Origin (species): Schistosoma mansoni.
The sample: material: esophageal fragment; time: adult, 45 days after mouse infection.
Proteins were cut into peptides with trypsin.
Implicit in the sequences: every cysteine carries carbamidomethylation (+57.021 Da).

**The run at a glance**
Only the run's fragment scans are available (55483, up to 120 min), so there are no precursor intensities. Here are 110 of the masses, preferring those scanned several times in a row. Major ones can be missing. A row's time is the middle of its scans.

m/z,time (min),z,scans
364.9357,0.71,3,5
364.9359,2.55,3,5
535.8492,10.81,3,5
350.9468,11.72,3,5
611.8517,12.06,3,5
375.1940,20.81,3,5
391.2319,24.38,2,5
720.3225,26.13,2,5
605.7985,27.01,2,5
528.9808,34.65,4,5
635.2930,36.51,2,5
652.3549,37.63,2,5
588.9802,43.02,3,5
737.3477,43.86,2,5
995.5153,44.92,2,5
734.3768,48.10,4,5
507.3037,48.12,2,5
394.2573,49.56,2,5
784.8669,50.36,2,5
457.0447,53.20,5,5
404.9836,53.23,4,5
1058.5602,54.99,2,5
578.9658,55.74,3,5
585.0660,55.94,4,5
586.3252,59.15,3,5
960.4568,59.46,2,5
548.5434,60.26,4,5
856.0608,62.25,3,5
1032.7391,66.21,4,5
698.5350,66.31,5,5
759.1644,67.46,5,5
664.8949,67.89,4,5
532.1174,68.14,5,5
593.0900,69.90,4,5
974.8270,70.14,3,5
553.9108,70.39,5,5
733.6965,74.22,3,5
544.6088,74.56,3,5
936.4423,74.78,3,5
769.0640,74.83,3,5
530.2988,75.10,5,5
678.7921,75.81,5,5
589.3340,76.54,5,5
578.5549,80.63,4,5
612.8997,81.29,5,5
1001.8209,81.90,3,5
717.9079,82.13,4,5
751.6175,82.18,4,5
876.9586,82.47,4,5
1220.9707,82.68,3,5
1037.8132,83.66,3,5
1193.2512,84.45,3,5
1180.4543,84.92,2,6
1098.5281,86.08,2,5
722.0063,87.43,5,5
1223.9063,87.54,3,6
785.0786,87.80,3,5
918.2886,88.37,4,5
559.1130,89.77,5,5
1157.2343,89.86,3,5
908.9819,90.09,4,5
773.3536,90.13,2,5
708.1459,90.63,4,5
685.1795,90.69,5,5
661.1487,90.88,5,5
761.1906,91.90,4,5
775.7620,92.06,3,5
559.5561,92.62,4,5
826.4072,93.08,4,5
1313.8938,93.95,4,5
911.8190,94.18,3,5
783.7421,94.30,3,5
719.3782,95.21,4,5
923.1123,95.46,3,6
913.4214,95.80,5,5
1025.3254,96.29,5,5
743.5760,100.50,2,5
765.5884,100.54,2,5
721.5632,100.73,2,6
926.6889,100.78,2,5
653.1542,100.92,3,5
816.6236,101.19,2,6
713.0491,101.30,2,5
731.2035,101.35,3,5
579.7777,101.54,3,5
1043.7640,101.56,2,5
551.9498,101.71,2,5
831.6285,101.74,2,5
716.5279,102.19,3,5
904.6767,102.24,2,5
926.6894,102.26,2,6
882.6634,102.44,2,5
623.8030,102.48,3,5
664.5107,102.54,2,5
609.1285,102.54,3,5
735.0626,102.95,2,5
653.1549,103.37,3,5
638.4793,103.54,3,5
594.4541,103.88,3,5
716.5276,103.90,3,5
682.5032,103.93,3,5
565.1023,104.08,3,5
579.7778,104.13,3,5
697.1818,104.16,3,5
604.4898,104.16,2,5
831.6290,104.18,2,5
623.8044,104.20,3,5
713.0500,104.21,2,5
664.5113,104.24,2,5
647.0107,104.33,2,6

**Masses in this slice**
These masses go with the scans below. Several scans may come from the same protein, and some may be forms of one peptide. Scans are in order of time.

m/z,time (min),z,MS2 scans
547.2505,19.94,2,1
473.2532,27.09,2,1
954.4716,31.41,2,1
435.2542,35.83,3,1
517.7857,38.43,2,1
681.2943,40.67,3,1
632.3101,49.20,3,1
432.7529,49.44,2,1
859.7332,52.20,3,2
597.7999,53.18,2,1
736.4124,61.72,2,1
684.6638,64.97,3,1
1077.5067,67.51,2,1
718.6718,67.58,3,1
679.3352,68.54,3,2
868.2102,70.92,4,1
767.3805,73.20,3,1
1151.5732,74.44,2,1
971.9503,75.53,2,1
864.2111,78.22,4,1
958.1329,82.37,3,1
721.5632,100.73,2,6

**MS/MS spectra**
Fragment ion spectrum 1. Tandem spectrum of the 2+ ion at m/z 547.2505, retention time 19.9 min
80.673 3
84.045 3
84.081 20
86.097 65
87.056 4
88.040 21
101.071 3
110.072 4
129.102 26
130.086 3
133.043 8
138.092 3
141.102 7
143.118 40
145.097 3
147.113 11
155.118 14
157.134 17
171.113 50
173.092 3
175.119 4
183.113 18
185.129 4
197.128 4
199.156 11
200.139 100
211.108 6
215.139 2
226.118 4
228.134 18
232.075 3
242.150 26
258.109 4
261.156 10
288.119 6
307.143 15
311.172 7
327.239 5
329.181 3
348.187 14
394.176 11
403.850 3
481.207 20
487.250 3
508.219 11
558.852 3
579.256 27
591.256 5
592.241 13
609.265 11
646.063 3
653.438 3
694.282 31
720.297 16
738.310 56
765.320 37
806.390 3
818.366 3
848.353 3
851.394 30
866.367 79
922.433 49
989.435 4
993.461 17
Sequence: NLTADACSNK, very strong, 99%
Protein: AP complex subunit beta (A0A3Q0KED0)
Marked peaks: 84.08 (Imm-K-NH3); 86.10 (Imm-L/I); 87.06 (a1+); 88.04 (Imm-D); 129.10 (y1-H2O+); 130.09 (y1-NH3+); 133.04 (Imm-C(cam)); 145.10 (int TA-CO); 147.11 (y1+); 173.09 (int TA); 197.13 (int LT-H2O); 200.14 (a2+); 211.11 (b2-NH3+); 215.14 (int LT); 228.13 (b2+); 232.08 (int AC); 258.11 (int ADA); 261.16 (y2+); 288.12 (int TAD); 311.17 (b3-H2O+); 329.18 (b3+); 348.19 (y3+); 508.22 (y4+); 579.26 (y5+); 694.28 (y6+); 765.32 (y7+); 848.35 (y8-H2O+); 866.37 (y8+)
Likely also present: VAAIEQSSCK, charge 2, m/z 546.77; its peaks: 171.11 (b2+); 242.15 (b3+); 307.14 (y2+); 394.18 (y3+); 481.21 (y4+); 609.27 (y5+); 738.31 (y6+); 851.39 (y7+); 922.43 (y8+); 993.46 (y9+)

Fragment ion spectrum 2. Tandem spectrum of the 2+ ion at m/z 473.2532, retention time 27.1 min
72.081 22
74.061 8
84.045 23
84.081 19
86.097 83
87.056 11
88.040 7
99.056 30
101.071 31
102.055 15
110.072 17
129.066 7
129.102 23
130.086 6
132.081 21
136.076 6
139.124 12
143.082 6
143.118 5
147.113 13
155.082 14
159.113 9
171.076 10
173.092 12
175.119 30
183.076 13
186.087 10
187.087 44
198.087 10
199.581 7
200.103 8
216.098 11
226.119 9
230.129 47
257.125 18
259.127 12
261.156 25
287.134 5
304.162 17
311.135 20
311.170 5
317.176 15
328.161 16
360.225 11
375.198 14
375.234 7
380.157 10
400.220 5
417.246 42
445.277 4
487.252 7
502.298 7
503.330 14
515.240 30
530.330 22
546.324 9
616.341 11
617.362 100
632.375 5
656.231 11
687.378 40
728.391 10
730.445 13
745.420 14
Sequence: EAQSIIER, very strong, 99%
Protein: AP complex subunit beta (A0A3Q0KED0)
Marked peaks: 84.05 (Imm-E-H2O); 86.10 (Imm-L/I); 101.07 (Imm-Q); 102.06 (a1+); 173.09 (a2+); 175.12 (y1+); 183.08 (b2-H2O+); 287.13 (y2-NH3+); 304.16 (y2+); 311.14 (b3-H2O+); 400.22 (y3-NH3+); 417.25 (y3+); 530.33 (y4+); 617.36 (y5+); 728.39 (y6-NH3+); 745.42 (y6+)

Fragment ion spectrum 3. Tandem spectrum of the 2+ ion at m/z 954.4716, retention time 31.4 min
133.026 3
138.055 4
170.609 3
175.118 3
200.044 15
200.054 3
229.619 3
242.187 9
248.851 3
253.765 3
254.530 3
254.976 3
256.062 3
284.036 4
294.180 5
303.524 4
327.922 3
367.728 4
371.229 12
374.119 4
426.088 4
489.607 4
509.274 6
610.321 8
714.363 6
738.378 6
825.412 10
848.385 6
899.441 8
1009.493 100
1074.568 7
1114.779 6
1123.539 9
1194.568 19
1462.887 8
Sequence: LKEDEVANPSSQTNTFK, very strong, 99%
Protein: Ubiquitin carboxyl-terminal hydrolase (A0A3Q0KII8)
Marked peaks: 242.19 (b2+); 294.18 (y2+); 371.23 (b3+); 374.12 (int EDE); 509.27 (y4+); 610.32 (y5+); 714.36 (b6+); 738.38 (y6+); 825.41 (y7+); 899.44 (b8+); 1009.49 (y9+); 1123.54 (y10+); 1194.57 (y11+)

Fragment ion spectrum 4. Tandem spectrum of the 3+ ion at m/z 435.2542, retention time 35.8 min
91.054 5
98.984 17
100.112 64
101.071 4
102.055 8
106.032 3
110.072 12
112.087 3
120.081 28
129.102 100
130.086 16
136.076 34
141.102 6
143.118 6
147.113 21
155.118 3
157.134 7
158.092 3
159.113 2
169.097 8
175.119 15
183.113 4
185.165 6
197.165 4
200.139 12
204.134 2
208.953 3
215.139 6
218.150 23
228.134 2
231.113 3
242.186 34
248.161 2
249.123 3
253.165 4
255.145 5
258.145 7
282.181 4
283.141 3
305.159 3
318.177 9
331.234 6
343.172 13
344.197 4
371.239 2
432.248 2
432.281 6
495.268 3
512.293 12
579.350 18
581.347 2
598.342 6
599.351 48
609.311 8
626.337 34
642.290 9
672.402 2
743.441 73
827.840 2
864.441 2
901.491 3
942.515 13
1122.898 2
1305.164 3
Sequence: LRQNNVFTIAK, very strong, 99%
Protein: AP complex subunit beta (A0A3Q0KED0)
Marked peaks: 101.07 (Imm-Q); 112.09 (Imm-R-NH3); 120.08 (Imm-F); 129.10 (y1-H2O+); 130.09 (y1-NH3+); 147.11 (y1+); 200.14 (y2-H2O+); 218.15 (y2+); 253.17 (b2-NH3+); 305.16 (b5-NH3++); 331.23 (y3+); 432.28 (y4+); 495.27 (b4-NH3+); 512.29 (b4+); 579.35 (y5+); 598.34 (a5+); 609.31 (b5-NH3+); 626.34 (b5+)

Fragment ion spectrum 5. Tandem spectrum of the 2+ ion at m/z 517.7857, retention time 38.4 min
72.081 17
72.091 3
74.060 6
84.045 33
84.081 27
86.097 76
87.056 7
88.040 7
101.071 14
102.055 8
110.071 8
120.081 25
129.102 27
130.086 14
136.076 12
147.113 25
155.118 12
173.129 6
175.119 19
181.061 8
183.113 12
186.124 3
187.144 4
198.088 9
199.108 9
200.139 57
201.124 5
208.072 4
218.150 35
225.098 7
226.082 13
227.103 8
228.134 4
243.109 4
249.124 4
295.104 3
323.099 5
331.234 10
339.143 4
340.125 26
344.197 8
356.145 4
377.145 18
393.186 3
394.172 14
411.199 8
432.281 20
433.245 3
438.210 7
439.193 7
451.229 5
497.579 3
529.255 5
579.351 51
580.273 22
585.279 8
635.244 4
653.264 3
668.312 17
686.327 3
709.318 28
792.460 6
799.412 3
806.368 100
Compared with scan 4, the neutral mass is about 269.18 Da lighter. Recurring here: that scan's y1+, y2+, y3+, y4+ and y5+. Moved by the same mass: scan 4's b4+ to 243.11 (b2+ here).
Sequence: QNNVFTIAK, very strong, 99%
Protein: AP complex subunit beta (A0A3Q0KED0)
Marked peaks: 72.08 (Imm-V); 74.06 (Imm-T); 84.05 (Imm-Q-NH3); 84.08 (Imm-K-NH3); 86.10 (Imm-L/I); 87.06 (Imm-N); 101.07 (a1+); 120.08 (Imm-F); 129.10 (y1-H2O+); 130.09 (y1-NH3+); 147.11 (y1+); 200.14 (y2-H2O+); 201.12 (y2-NH3+); 218.15 (y2+); 225.10 (b2-H2O+); 226.08 (b2-NH3+); 243.11 (b2+); 249.12 (int FT); 331.23 (y3+); 339.14 (b3-H2O+); 340.13 (b3-NH3+); 432.28 (y4+); 433.25 (int FTIA); 438.21 (b4-H2O+); 439.19 (b4-NH3+); 579.35 (y5+); 585.28 (b5-H2O+); 686.33 (b6-H2O+); 792.46 (y7+); 799.41 (b7-H2O+)
Likely also present: NLPEEFER, charge 2, m/z 517.25; its peaks: 175.12 (y1+); 228.13 (b2+); 451.23 (y3+); 580.27 (y4+); 709.32 (y5+); 806.37 (y6+)

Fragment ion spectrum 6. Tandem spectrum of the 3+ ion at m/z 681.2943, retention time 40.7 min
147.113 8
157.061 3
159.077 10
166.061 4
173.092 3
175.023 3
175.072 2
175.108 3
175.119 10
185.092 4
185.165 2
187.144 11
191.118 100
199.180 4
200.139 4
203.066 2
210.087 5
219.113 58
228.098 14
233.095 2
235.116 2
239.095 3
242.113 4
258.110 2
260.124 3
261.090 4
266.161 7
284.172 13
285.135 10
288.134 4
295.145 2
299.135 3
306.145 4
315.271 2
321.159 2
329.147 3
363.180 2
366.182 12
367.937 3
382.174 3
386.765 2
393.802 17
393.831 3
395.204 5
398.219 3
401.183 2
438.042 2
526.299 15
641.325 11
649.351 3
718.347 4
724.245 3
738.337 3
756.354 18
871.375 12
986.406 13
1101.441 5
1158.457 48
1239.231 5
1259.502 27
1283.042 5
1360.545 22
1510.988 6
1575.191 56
Sequence: AFFASSATTGDDDN[Deamidated]DIEHK, very strong, 99%
Protein: Disulfide oxidoreductase, putative (A0A3Q0KMX7)
Marked peaks: 147.11 (y1+); 157.06 (int SS-H2O); 159.08 (int AS); 173.09 (int AT); 175.07 (int SS); 191.12 (a2+); 219.11 (b2+); 242.11 (int SAT-H2O); 260.12 (int SAT); 266.16 (y2-H2O+); 284.17 (y2+); 288.13 (int FAS-H2O); 295.15 (int FF); 306.15 (int FAS); 366.18 (b3+); 395.20 (y3-H2O+); 526.30 (y4+); 641.33 (y5+); 738.34 (y6-H2O+); 756.35 (y6+); 871.38 (y7+); 986.41 (y8+); 1101.44 (y9+); 1158.46 (y10+); 1259.50 (y11+); 1360.55 (y12+)

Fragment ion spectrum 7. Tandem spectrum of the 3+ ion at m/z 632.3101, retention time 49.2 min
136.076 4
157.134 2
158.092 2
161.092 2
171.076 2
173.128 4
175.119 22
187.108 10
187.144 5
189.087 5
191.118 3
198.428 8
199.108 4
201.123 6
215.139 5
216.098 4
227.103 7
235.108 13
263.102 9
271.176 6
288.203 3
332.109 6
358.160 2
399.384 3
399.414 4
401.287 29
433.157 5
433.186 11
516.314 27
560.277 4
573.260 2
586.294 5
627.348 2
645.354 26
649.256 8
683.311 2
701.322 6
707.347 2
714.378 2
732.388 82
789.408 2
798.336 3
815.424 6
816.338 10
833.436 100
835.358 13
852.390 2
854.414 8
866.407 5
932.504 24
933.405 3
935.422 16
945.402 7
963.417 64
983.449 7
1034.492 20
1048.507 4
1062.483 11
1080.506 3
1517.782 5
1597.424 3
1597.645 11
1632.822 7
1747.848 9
Sequence: FDDDRVSQVTSEDILR, very strong, 99%
Protein: Ubiquitin carboxyl-terminal hydrolase (A0A3Q0KII8)
Marked peaks: 158.09 (y1-NH3+); 161.09 (int TS-CO); 171.08 (int TS-H2O); 173.13 (int VT-CO); 175.12 (y1+); 187.11 (int VS); 189.09 (int TS); 201.12 (int VT); 216.10 (int SQ); 235.11 (a2+); 263.10 (b2+); 271.18 (y2-NH3+); 288.20 (y2+); 332.11 (int SED); 358.16 (int EDI); 401.29 (y3+); 433.16 (int TSED); 516.31 (y4+); 573.26 (b10-H2O++); 627.35 (y5-H2O+); 645.35 (y5+); 649.26 (b5+); 714.38 (y6-H2O+); 732.39 (y6+); 815.42 (y7-H2O+); 833.44 (y7+); 835.36 (b7+); 852.39 (b15-NH3++); 932.50 (y8+); 935.42 (a8+); 945.40 (b8-H2O+); 963.42 (b8+); 1034.49 (a9+); 1062.48 (b9+); 1517.78 (y13+); 1632.82 (y14+); 1747.85 (y15+)

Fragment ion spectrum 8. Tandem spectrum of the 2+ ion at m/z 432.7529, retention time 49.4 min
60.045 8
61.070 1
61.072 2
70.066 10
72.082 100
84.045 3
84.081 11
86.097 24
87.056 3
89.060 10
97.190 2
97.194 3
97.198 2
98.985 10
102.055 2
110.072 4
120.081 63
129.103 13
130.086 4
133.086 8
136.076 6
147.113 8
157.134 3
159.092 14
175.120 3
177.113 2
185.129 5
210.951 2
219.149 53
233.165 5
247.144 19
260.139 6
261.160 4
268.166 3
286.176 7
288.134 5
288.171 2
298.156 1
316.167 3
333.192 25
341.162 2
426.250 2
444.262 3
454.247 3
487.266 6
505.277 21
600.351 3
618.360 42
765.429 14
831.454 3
Sequence: VFLATWK, very strong, 99%
Protein: AP complex subunit beta (A0A3Q0KED0)
Marked peaks: 72.08 (Imm-V); 84.08 (Imm-K-NH3); 86.10 (Imm-L/I); 120.08 (Imm-F); 129.10 (y1-H2O+); 130.09 (y1-NH3+); 147.11 (y1+); 157.13 (int LA-CO); 159.09 (Imm-W); 185.13 (int LA); 219.15 (a2+); 233.17 (int FL-CO); 247.14 (b2+); 260.14 (int TW-CO); 261.16 (int FL); 268.17 (int LAT-H2O); 286.18 (int LAT); 288.13 (int TW); 316.17 (y2-NH3+); 333.19 (y2+); 487.27 (y4-H2O+); 505.28 (y4+); 600.35 (y5-H2O+); 618.36 (y5+); 765.43 (y6+)

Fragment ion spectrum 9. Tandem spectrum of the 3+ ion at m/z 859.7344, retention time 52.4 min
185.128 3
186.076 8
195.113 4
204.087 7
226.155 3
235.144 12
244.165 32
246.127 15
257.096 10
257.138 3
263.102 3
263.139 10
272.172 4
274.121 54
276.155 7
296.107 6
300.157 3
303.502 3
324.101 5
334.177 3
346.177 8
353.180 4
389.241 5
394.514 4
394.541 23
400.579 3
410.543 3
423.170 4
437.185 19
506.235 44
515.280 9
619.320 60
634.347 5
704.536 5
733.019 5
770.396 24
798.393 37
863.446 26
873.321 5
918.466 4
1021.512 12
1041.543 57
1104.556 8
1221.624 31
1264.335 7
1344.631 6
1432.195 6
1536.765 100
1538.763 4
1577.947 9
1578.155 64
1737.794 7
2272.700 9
Sequence: none found

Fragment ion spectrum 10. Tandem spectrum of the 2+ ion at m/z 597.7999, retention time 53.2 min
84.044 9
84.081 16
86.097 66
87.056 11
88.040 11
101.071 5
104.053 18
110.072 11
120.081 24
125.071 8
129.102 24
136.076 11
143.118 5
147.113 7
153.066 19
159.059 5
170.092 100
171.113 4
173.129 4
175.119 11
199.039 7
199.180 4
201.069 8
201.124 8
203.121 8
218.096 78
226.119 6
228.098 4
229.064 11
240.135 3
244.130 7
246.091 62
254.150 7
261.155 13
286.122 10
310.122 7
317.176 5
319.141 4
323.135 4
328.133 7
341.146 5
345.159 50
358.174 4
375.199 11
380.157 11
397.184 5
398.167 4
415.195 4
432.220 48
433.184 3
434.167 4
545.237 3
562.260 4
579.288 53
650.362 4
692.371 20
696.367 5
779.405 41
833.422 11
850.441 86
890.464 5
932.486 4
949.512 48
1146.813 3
Sequence: NMVASLFGNNK, very strong, 99%
Protein: Disulfide oxidoreductase, putative (A0A3Q0KMX7)
Marked peaks: 84.08 (Imm-K-NH3); 86.10 (Imm-L/I); 87.06 (a1+); 104.05 (Imm-M); 120.08 (Imm-F); 129.10 (y1-H2O+); 143.12 (int VA-CO); 147.11 (y1+); 171.11 (int VA); 173.13 (int SL-CO); 201.12 (int SL); 218.10 (a2+); 229.06 (b2-NH3+); 244.13 (y2-NH3+); 246.09 (b2+); 261.16 (y2+); 319.14 (int FGN); 328.13 (b3-NH3+); 345.16 (b3+); 358.17 (y3-NH3+); 375.20 (y3+); 415.20 (y4-NH3+); 432.22 (y4+); 433.18 (int FGNN); 562.26 (y5-NH3+); 579.29 (y5+); 692.37 (y6+); 779.41 (y7+); 833.42 (y8-NH3+); 850.44 (y8+); 932.49 (y9-NH3+); 949.51 (y9+)

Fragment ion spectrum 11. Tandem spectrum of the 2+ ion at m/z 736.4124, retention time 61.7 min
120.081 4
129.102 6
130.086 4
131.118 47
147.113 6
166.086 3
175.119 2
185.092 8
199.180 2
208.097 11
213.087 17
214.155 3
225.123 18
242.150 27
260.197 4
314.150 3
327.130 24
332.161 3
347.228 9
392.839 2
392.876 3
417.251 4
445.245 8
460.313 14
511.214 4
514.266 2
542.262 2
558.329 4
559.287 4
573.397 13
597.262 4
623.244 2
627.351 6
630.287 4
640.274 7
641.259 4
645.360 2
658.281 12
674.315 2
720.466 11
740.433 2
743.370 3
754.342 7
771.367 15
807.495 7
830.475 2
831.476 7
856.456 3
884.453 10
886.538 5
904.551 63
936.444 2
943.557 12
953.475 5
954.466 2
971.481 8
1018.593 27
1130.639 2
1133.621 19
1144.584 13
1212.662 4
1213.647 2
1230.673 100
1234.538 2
Sequence: IQPDNPSFILSLK, very strong, 99%
Protein: AP complex subunit beta (A0A3Q0KED0)
Marked peaks: 120.08 (Imm-F); 129.10 (y1-H2O+); 130.09 (y1-NH3+); 147.11 (y1+); 185.09 (int PS); 213.09 (int PD); 214.16 (a2+); 225.12 (b2-NH3+); 242.15 (b2+); 260.20 (y2+); 314.15 (int PSF-H2O); 327.13 (int PDN); 332.16 (int PSF); 347.23 (y3+); 445.25 (int PSFI); 460.31 (y4+); 511.21 (int PDNPS); 558.33 (int PSFIL); 573.40 (y5+); 645.36 (int PSFILS); 658.28 (int PDNPSF); 720.47 (y6+); 807.50 (y7+); 886.54 (y8-H2O+); 904.55 (y8+); 1018.59 (y9+); 1133.62 (y10+); 1212.66 (y11-H2O+); 1213.65 (y11-NH3+); 1230.67 (y11+)

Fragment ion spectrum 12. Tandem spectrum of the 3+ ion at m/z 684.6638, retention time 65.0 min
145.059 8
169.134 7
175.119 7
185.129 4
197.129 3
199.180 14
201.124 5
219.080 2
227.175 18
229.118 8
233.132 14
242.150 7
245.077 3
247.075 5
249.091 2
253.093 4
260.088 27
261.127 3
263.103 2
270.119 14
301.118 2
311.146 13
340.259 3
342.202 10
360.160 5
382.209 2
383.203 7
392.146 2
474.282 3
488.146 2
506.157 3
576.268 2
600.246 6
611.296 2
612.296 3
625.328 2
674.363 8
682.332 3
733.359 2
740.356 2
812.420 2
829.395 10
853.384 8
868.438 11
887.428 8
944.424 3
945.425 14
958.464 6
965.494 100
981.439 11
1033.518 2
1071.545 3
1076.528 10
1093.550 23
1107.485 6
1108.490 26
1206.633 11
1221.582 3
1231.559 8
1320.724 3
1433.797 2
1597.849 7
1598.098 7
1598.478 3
Sequence: TM[Oxidation]DVHPGVQLAFDEILNH, very strong, 99%
Protein: AP complex subunit beta (A0A3Q0KED0)
Marked peaks: 249.09 (b2+); 253.09 (y2-NH3+); 270.12 (y2+); 383.20 (y3+); 600.25 (b5+); 625.33 (y5+); 740.36 (y6+); 853.38 (b8+); 887.43 (y7+); 958.46 (y8+); 981.44 (b9+); 1071.55 (y9+); 1076.53 (b10-H2O+)
Likely also present: SGDMDLLIIQPGHAEWIR, charge 3, m/z 684.35; its peaks: 145.06 (b2+); 175.12 (y1+); 260.09 (b3+); 474.28 (y3+); 506.16 (b5+); 674.36 (y5+); 868.44 (y7+); 965.49 (y8+); 1093.55 (y9+); 1206.63 (y10+)

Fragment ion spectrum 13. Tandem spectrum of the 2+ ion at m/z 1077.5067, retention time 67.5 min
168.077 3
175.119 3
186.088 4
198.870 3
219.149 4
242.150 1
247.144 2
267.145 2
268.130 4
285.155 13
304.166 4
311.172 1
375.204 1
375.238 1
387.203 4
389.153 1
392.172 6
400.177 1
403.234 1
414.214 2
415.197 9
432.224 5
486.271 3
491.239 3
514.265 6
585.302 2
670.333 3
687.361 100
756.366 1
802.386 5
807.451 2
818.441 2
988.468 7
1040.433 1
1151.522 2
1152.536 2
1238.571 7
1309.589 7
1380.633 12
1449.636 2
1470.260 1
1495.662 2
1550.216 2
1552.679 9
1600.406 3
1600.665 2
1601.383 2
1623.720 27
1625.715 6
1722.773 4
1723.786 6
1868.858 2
Sequence: QGVFVAGDAASYWDPVVGCR, very strong, 99%
Protein: Disulfide oxidoreductase, putative (A0A3Q0KMX7)
Marked peaks: 168.08 (b2-H2O+); 175.12 (y1+); 186.09 (b2+); 219.15 (int VF-CO); 247.14 (int VF); 267.15 (b3-H2O+); 268.13 (b3-NH3+); 285.16 (b3+); 304.17 (int GVF); 375.20 (int FVAG); 392.17 (y3+); 403.23 (int GVFV); 414.21 (b4-H2O+); 415.20 (b4-NH3+); 432.22 (b4+); 491.24 (y4+); 514.27 (b5-NH3+); 585.30 (b6-NH3+); 670.33 (y6-NH3+); 687.36 (y6+); 756.37 (b8-H2O+); 802.39 (y7+); 988.47 (y8+); 1151.52 (y9+); 1152.54 (y9+ 13C); 1238.57 (y10+); 1309.59 (y11+); 1380.63 (y12+); 1449.64 (b14-H2O+); 1495.66 (y13+); 1552.68 (y14+); 1623.72 (y15+); 1722.77 (y16+); 1723.79 (y16+ 13C)

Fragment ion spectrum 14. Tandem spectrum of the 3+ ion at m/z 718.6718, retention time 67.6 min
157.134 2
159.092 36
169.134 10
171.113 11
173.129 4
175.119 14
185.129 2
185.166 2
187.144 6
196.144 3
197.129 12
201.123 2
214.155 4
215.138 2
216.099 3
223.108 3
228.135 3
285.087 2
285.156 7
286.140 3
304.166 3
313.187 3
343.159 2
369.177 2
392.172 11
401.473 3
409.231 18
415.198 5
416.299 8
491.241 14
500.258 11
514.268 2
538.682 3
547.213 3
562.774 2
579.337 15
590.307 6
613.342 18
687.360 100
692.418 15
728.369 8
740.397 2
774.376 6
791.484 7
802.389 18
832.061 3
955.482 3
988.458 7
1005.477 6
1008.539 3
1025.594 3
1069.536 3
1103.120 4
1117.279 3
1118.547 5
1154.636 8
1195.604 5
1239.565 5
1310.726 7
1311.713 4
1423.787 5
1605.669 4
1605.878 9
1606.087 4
Same neutral mass as scan 13, in a different charge state and at about the same time. Shared peaks include scan 13's b3+, y1+, y3+, y4+, y6+, y7+ and y8+.
Sequence: QGVFVAGDAASYWDPVVGCR, strong, 90%
Protein: Disulfide oxidoreductase, putative (A0A3Q0KMX7)
Marked peaks: 159.09 (Imm-W); 169.13 (int PV-CO); 175.12 (y1+); 197.13 (int PV); 228.14 (int VAG); 285.16 (b3+); 304.17 (int GVF); 343.16 (int VAGD); 392.17 (y3+); 415.20 (b4-NH3+); 491.24 (y4+); 514.27 (b5-NH3+); 590.31 (y5+); 687.36 (y6+); 774.38 (b8+); 802.39 (y7+); 988.46 (y8+)
Likely also present: AVIDSSSALGVESFVIGIPHR, charge 3, m/z 718.72; its peaks: 171.11 (b2+); 409.23 (y3+); 579.34 (y5+); 692.42 (y6+); 791.48 (y7+); 1025.59 (y9+); 1154.64 (y10+); 1310.73 (y12+)

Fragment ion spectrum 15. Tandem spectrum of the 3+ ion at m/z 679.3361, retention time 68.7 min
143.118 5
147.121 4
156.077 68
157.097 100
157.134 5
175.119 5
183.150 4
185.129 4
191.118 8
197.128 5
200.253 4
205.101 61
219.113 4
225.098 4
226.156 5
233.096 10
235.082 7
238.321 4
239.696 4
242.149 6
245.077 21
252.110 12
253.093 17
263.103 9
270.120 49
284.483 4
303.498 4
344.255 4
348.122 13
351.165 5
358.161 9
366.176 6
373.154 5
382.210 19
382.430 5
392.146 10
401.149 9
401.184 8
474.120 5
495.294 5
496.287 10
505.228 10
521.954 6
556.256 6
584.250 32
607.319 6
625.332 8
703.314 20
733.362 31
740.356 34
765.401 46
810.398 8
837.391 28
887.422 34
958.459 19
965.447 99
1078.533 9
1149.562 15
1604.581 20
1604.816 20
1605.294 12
Against scan 12, the neutral mass is about 15.98 Da lighter. Recurring here: scan 12's y2+, y5+, y6+, y7+ and y8+. Moved by the same mass: that scan's b5+ to 584.25, b8+ to 837.39, b9+ to 965.45.
Sequence: TMDVHPGVQLAFDEILNH, very strong, 99%
Protein: AP complex subunit beta (A0A3Q0KED0)
Marked peaks: 156.08 (y1+); 157.10 (int GV); 157.13 (int LA-CO); 185.13 (int LA); 191.12 (int AF-CO); 205.10 (a2+); 219.11 (int AF); 233.10 (b2+); 242.15 (int QL); 245.08 (int DE); 252.11 (y2-H2O+); 253.09 (y2-NH3+); 263.10 (int FD); 270.12 (y2+); 348.12 (b3+); 358.16 (int DEI); 366.18 (y3-NH3+); 382.21 (int PGVQ); 392.15 (int FDE); 495.29 (int PGVQL); 496.29 (y4+); 505.23 (int FDEI); 556.26 (a5+); 584.25 (b5+); 607.32 (y5-H2O+); 625.33 (y5+); 740.36 (y6+); 837.39 (b8+); 887.42 (y7+); 958.46 (y8+); 965.45 (b9+); 1078.53 (b10+); 1149.56 (b11+)

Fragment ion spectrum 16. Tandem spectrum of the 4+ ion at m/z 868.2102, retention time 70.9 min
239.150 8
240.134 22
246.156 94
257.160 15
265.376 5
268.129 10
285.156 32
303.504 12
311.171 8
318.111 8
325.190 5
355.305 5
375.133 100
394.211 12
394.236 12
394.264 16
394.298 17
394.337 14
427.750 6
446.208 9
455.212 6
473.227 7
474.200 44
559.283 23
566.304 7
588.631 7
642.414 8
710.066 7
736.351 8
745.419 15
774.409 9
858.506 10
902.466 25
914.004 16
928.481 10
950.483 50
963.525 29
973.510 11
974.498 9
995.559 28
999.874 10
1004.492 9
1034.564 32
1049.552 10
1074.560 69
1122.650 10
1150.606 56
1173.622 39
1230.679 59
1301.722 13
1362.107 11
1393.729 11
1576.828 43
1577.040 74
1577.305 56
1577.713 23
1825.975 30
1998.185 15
Sequence: [Acetyl]-M[Oxidation]QGVAASVTDTLGNLKPWLQKVTAQSKPTDAR, strong, 90%
Protein: AP complex subunit beta (A0A3Q0KED0)
Marked peaks: 246.16 (y2+); 285.16 (int QGV); 318.11 (b2+); 375.13 (b3+); 446.21 (a4+); 474.20 (b4+); 559.28 (y5+); 774.41 (y7+); 902.47 (y8+); 928.48 (b26+++); 973.51 (y9+); 1074.56 (y10+); 1173.62 (y11+); 1301.72 (y12+); 1825.98 (y16+)

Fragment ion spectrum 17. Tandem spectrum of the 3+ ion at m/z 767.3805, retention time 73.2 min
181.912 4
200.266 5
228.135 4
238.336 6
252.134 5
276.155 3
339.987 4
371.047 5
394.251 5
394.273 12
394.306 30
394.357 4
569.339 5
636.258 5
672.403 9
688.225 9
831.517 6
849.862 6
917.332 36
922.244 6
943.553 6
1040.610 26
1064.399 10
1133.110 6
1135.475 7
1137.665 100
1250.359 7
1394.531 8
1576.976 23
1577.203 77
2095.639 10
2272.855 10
Sequence: M[Oxidation]SDPS[Dehydrated]GDASAFVPPATVLLEAAR, very weak, 10%; or M[Oxidation]S[Dehydrated]DPSGDASAFVPPATVLLEAAR, very weak, 10%; or M[Oxidation]SDPSGD[Dehydrated]ASAFVPPATVLLEAAR, very weak, 5%; or M[Oxidation]SD[Dehydrated]PSGDASAFVPPATVLLEAAR, very weak, 5%; or anything else, moderate, 70%
Same sequence; the site is what is uncertain.
Protein: AP complex subunit beta (A0A3Q0KED0), if the peptide is right
Marked peaks (best match): 569.34 (y11++); 672.40 (y6+); 688.23 (b7+); 917.33 (b10+); 943.55 (y9+); 1040.61 (y10+); 1064.40 (b11+); 1137.67 (y11+)

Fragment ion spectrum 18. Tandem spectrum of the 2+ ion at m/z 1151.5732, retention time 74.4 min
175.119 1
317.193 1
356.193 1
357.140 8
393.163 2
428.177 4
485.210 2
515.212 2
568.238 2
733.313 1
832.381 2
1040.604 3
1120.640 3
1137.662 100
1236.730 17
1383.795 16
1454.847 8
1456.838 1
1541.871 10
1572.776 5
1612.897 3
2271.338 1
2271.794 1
Sequence: MSDPSGDASAFVPPATVLLEAAR, strong, 90%
Protein: AP complex subunit beta (A0A3Q0KED0)
Marked peaks: 175.12 (y1+); 317.19 (y3+); 357.14 (int DPSG); 428.18 (int PSGDA); 515.21 (int PSGDAS); 1040.60 (y10+); 1120.64 (y11-NH3+); 1137.66 (y11+); 1236.73 (y12+); 1383.80 (y13+); 1454.85 (y14+); 1541.87 (y15+); 1612.90 (y16+)

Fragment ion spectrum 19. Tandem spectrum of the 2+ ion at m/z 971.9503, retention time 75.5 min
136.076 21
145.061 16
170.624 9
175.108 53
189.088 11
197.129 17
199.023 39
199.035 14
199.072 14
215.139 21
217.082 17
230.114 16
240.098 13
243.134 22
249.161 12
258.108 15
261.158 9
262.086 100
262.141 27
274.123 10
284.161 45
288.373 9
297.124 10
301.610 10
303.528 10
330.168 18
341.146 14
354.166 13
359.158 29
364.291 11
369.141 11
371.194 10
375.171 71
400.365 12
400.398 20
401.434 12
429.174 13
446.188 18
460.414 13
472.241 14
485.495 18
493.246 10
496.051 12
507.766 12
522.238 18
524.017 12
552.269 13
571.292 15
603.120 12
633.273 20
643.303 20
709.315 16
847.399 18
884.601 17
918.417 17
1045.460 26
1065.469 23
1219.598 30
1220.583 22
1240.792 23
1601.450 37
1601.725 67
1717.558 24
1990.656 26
Sequence: TCIFETLSETQELESGV, strong, 90%
Protein: Velvet domain-containing protein (A0A3Q0KPJ5)
Marked peaks: 175.11 (y2+); 262.09 (b2+); 262.14 (y3+); 330.17 (int LSE); 341.15 (int ETQ-H2O); 359.16 (int ETQ); 371.19 (int QEL); 375.17 (b3+); 446.19 (int SETQ); 472.24 (int TQEL); 522.24 (b4+); 633.27 (b5-H2O+); 847.40 (b7-H2O+)

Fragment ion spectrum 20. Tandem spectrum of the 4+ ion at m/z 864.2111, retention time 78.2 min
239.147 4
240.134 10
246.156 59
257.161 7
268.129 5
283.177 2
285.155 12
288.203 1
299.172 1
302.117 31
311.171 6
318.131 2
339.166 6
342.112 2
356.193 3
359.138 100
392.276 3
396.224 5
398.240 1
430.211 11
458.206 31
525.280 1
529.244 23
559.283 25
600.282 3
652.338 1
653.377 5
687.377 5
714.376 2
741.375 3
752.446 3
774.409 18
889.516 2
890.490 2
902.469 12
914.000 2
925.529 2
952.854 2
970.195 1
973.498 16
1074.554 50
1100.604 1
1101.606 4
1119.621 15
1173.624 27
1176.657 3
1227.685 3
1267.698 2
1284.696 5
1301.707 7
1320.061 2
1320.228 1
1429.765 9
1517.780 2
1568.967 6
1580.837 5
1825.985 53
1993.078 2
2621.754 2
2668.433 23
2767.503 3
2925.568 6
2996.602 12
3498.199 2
Relative to scan 16, the neutral mass is about 16.00 Da lighter. Recurring here: scan 16's y5+, y7+, y8+, y9+, y10+, y11+, y12+ and y16+. Moved by the same mass: that scan's b2+ to 302.12, b3+ to 359.14, b4+ to 458.21.
Sequence: [Acetyl]-MQGVAASVTDTLGNLKPWLQKVTAQSKPTDAR, very strong, 99%
Protein: AP complex subunit beta (A0A3Q0KED0)
Marked peaks: 246.16 (y2+); 257.16 (int QK); 285.16 (int QGV); 299.17 (int GVAA); 302.12 (b2+); 318.13 (int TDT); 342.11 (b3-NH3+); 356.19 (int QGVA); 359.14 (b3+); 398.24 (int LGNL); 430.21 (a4+); 458.21 (b4+); 525.28 (int PWLQ); 529.24 (b5+); 559.28 (y5+); 600.28 (b6+); 653.38 (int PWLQK); 687.38 (y6+); 752.45 (int PWLQKV); 774.41 (y7+); 902.47 (y8+); 973.50 (y9+); 1074.55 (y10+); 1119.62 (y20++); 1173.62 (y11+); 1284.70 (y12-NH3+); 1301.71 (y12+); 1429.77 (y13+); 1825.99 (y16+); 2668.43 (y24+); 2767.50 (y25+); 2925.57 (y27+); 2996.60 (y28+)

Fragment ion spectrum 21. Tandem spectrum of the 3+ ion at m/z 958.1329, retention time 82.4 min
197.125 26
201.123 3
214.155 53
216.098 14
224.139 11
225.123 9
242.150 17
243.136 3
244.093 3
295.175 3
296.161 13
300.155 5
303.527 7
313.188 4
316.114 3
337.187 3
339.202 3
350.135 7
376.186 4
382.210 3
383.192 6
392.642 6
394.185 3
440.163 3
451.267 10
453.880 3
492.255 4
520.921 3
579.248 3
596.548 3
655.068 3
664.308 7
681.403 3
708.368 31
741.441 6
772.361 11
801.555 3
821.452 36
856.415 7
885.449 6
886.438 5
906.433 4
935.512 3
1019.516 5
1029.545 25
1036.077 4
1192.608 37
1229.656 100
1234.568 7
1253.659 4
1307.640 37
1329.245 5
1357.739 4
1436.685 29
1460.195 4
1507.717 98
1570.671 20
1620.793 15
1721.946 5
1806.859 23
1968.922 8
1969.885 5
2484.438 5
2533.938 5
Sequence: QIASQFDLYGEIAEDYAHLQEYIR, very strong, 99%
Protein: Disulfide oxidoreductase, putative (A0A3Q0KMX7)
Marked peaks: 214.16 (a2+); 216.10 (int SQ); 224.14 (b2-H2O+); 225.12 (b2-NH3+); 242.15 (b2+); 243.14 (int EI); 295.18 (b3-H2O+); 296.16 (b3-NH3+); 300.16 (int GEI); 313.19 (b3+); 316.11 (int AED); 350.14 (int YGE); 376.19 (int FDL); 382.21 (b4-H2O+); 383.19 (b4-NH3+); 451.27 (y3+); 708.37 (y5+); 772.36 (b7-H2O+); 821.45 (y6+); 885.45 (b8-H2O+); 886.44 (b8-NH3+); 1029.55 (y8+); 1192.61 (y9+); 1234.57 (b11-H2O+); 1307.64 (y10+); 1436.69 (precursor++); 1507.72 (y12+); 1620.79 (y13+); 1806.86 (y15+)

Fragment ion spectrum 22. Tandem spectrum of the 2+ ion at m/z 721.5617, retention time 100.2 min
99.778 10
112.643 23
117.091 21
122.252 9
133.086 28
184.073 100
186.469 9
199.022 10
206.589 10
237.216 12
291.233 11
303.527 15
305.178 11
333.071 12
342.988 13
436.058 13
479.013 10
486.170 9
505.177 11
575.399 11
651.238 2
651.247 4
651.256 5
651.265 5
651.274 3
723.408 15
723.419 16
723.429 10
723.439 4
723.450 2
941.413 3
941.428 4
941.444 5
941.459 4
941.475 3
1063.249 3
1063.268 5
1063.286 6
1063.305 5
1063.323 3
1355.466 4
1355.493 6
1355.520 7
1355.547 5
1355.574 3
Sequence: not identified

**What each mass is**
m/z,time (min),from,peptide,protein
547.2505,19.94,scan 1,NLTADACSNK,AP complex subunit beta (A0A3Q0KED0)
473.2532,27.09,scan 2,EAQSIIER,AP complex subunit beta (A0A3Q0KED0)
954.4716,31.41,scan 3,LKEDEVANPSSQTNTFK,Ubiquitin carboxyl-terminal hydrolase (A0A3Q0KII8)
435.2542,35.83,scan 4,LRQNNVFTIAK,AP complex subunit beta (A0A3Q0KED0)
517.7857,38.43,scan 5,QNNVFTIAK,AP complex subunit beta (A0A3Q0KED0)
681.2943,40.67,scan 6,AFFASSATTGDDDN[Deamidated]DIEHK,"Disulfide oxidoreductase, putative (A0A3Q0KMX7)"
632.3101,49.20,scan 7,FDDDRVSQVTSEDILR,Ubiquitin carboxyl-terminal hydrolase (A0A3Q0KII8)
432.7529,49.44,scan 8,VFLATWK,AP complex subunit beta (A0A3Q0KED0)
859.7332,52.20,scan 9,unknown,-
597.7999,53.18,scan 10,NMVASLFGNNK,"Disulfide oxidoreductase, putative (A0A3Q0KMX7)"
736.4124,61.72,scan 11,IQPDNPSFILSLK,AP complex subunit beta (A0A3Q0KED0)
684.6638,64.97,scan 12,TM[Oxidation]DVHPGVQLAFDEILNH,AP complex subunit beta (A0A3Q0KED0)
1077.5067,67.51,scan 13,QGVFVAGDAASYWDPVVGCR,"Disulfide oxidoreductase, putative (A0A3Q0KMX7)"
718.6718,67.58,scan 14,QGVFVAGDAASYWDPVVGCR,"Disulfide oxidoreductase, putative (A0A3Q0KMX7)"
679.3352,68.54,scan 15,TMDVHPGVQLAFDEILNH,AP complex subunit beta (A0A3Q0KED0)
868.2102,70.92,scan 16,[Acetyl]-M[Oxidation]QGVAASVTDTLGNLKPWLQKVTAQSKPTDAR,AP complex subunit beta (A0A3Q0KED0)
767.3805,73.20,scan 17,M[Oxidation]SDPS[Dehydrated]GDASAFVPPATVLLEAAR (only a guess),"AP complex subunit beta (A0A3Q0KED0), if the peptide is right"
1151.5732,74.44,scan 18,MSDPSGDASAFVPPATVLLEAAR,AP complex subunit beta (A0A3Q0KED0)
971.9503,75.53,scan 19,TCIFETLSETQELESGV,Velvet domain-containing protein (A0A3Q0KPJ5)
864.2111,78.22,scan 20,[Acetyl]-MQGVAASVTDTLGNLKPWLQKVTAQSKPTDAR,AP complex subunit beta (A0A3Q0KED0)
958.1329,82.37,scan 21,QIASQFDLYGEIAEDYAHLQEYIR,"Disulfide oxidoreductase, putative (A0A3Q0KMX7)"
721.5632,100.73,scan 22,unknown,-

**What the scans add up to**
- Scans 1, 2, 4, 5, 8, 11, 12, 15, 16, 18 and 20: 9 peptides of AP complex subunit beta (A0A3Q0KED0). These scans cover residues 1-32, 266-273, 742-764, 881-887, 903-923, 950-962 and 965-982 of its 982 residues. Scan 17 may belong here too.
- Scans 3 and 7: 2 peptides of Ubiquitin carboxyl-terminal hydrolase (A0A3Q0KII8). These scans cover residues 384-400 and 465-480 of its 513 residues.
- Scans 6, 10, 13, 14 and 21: 4 peptides of Disulfide oxidoreductase, putative (A0A3Q0KMX7). These scans cover residues 607-626, 645-655, 696-714 and 809-832 of its 857 residues.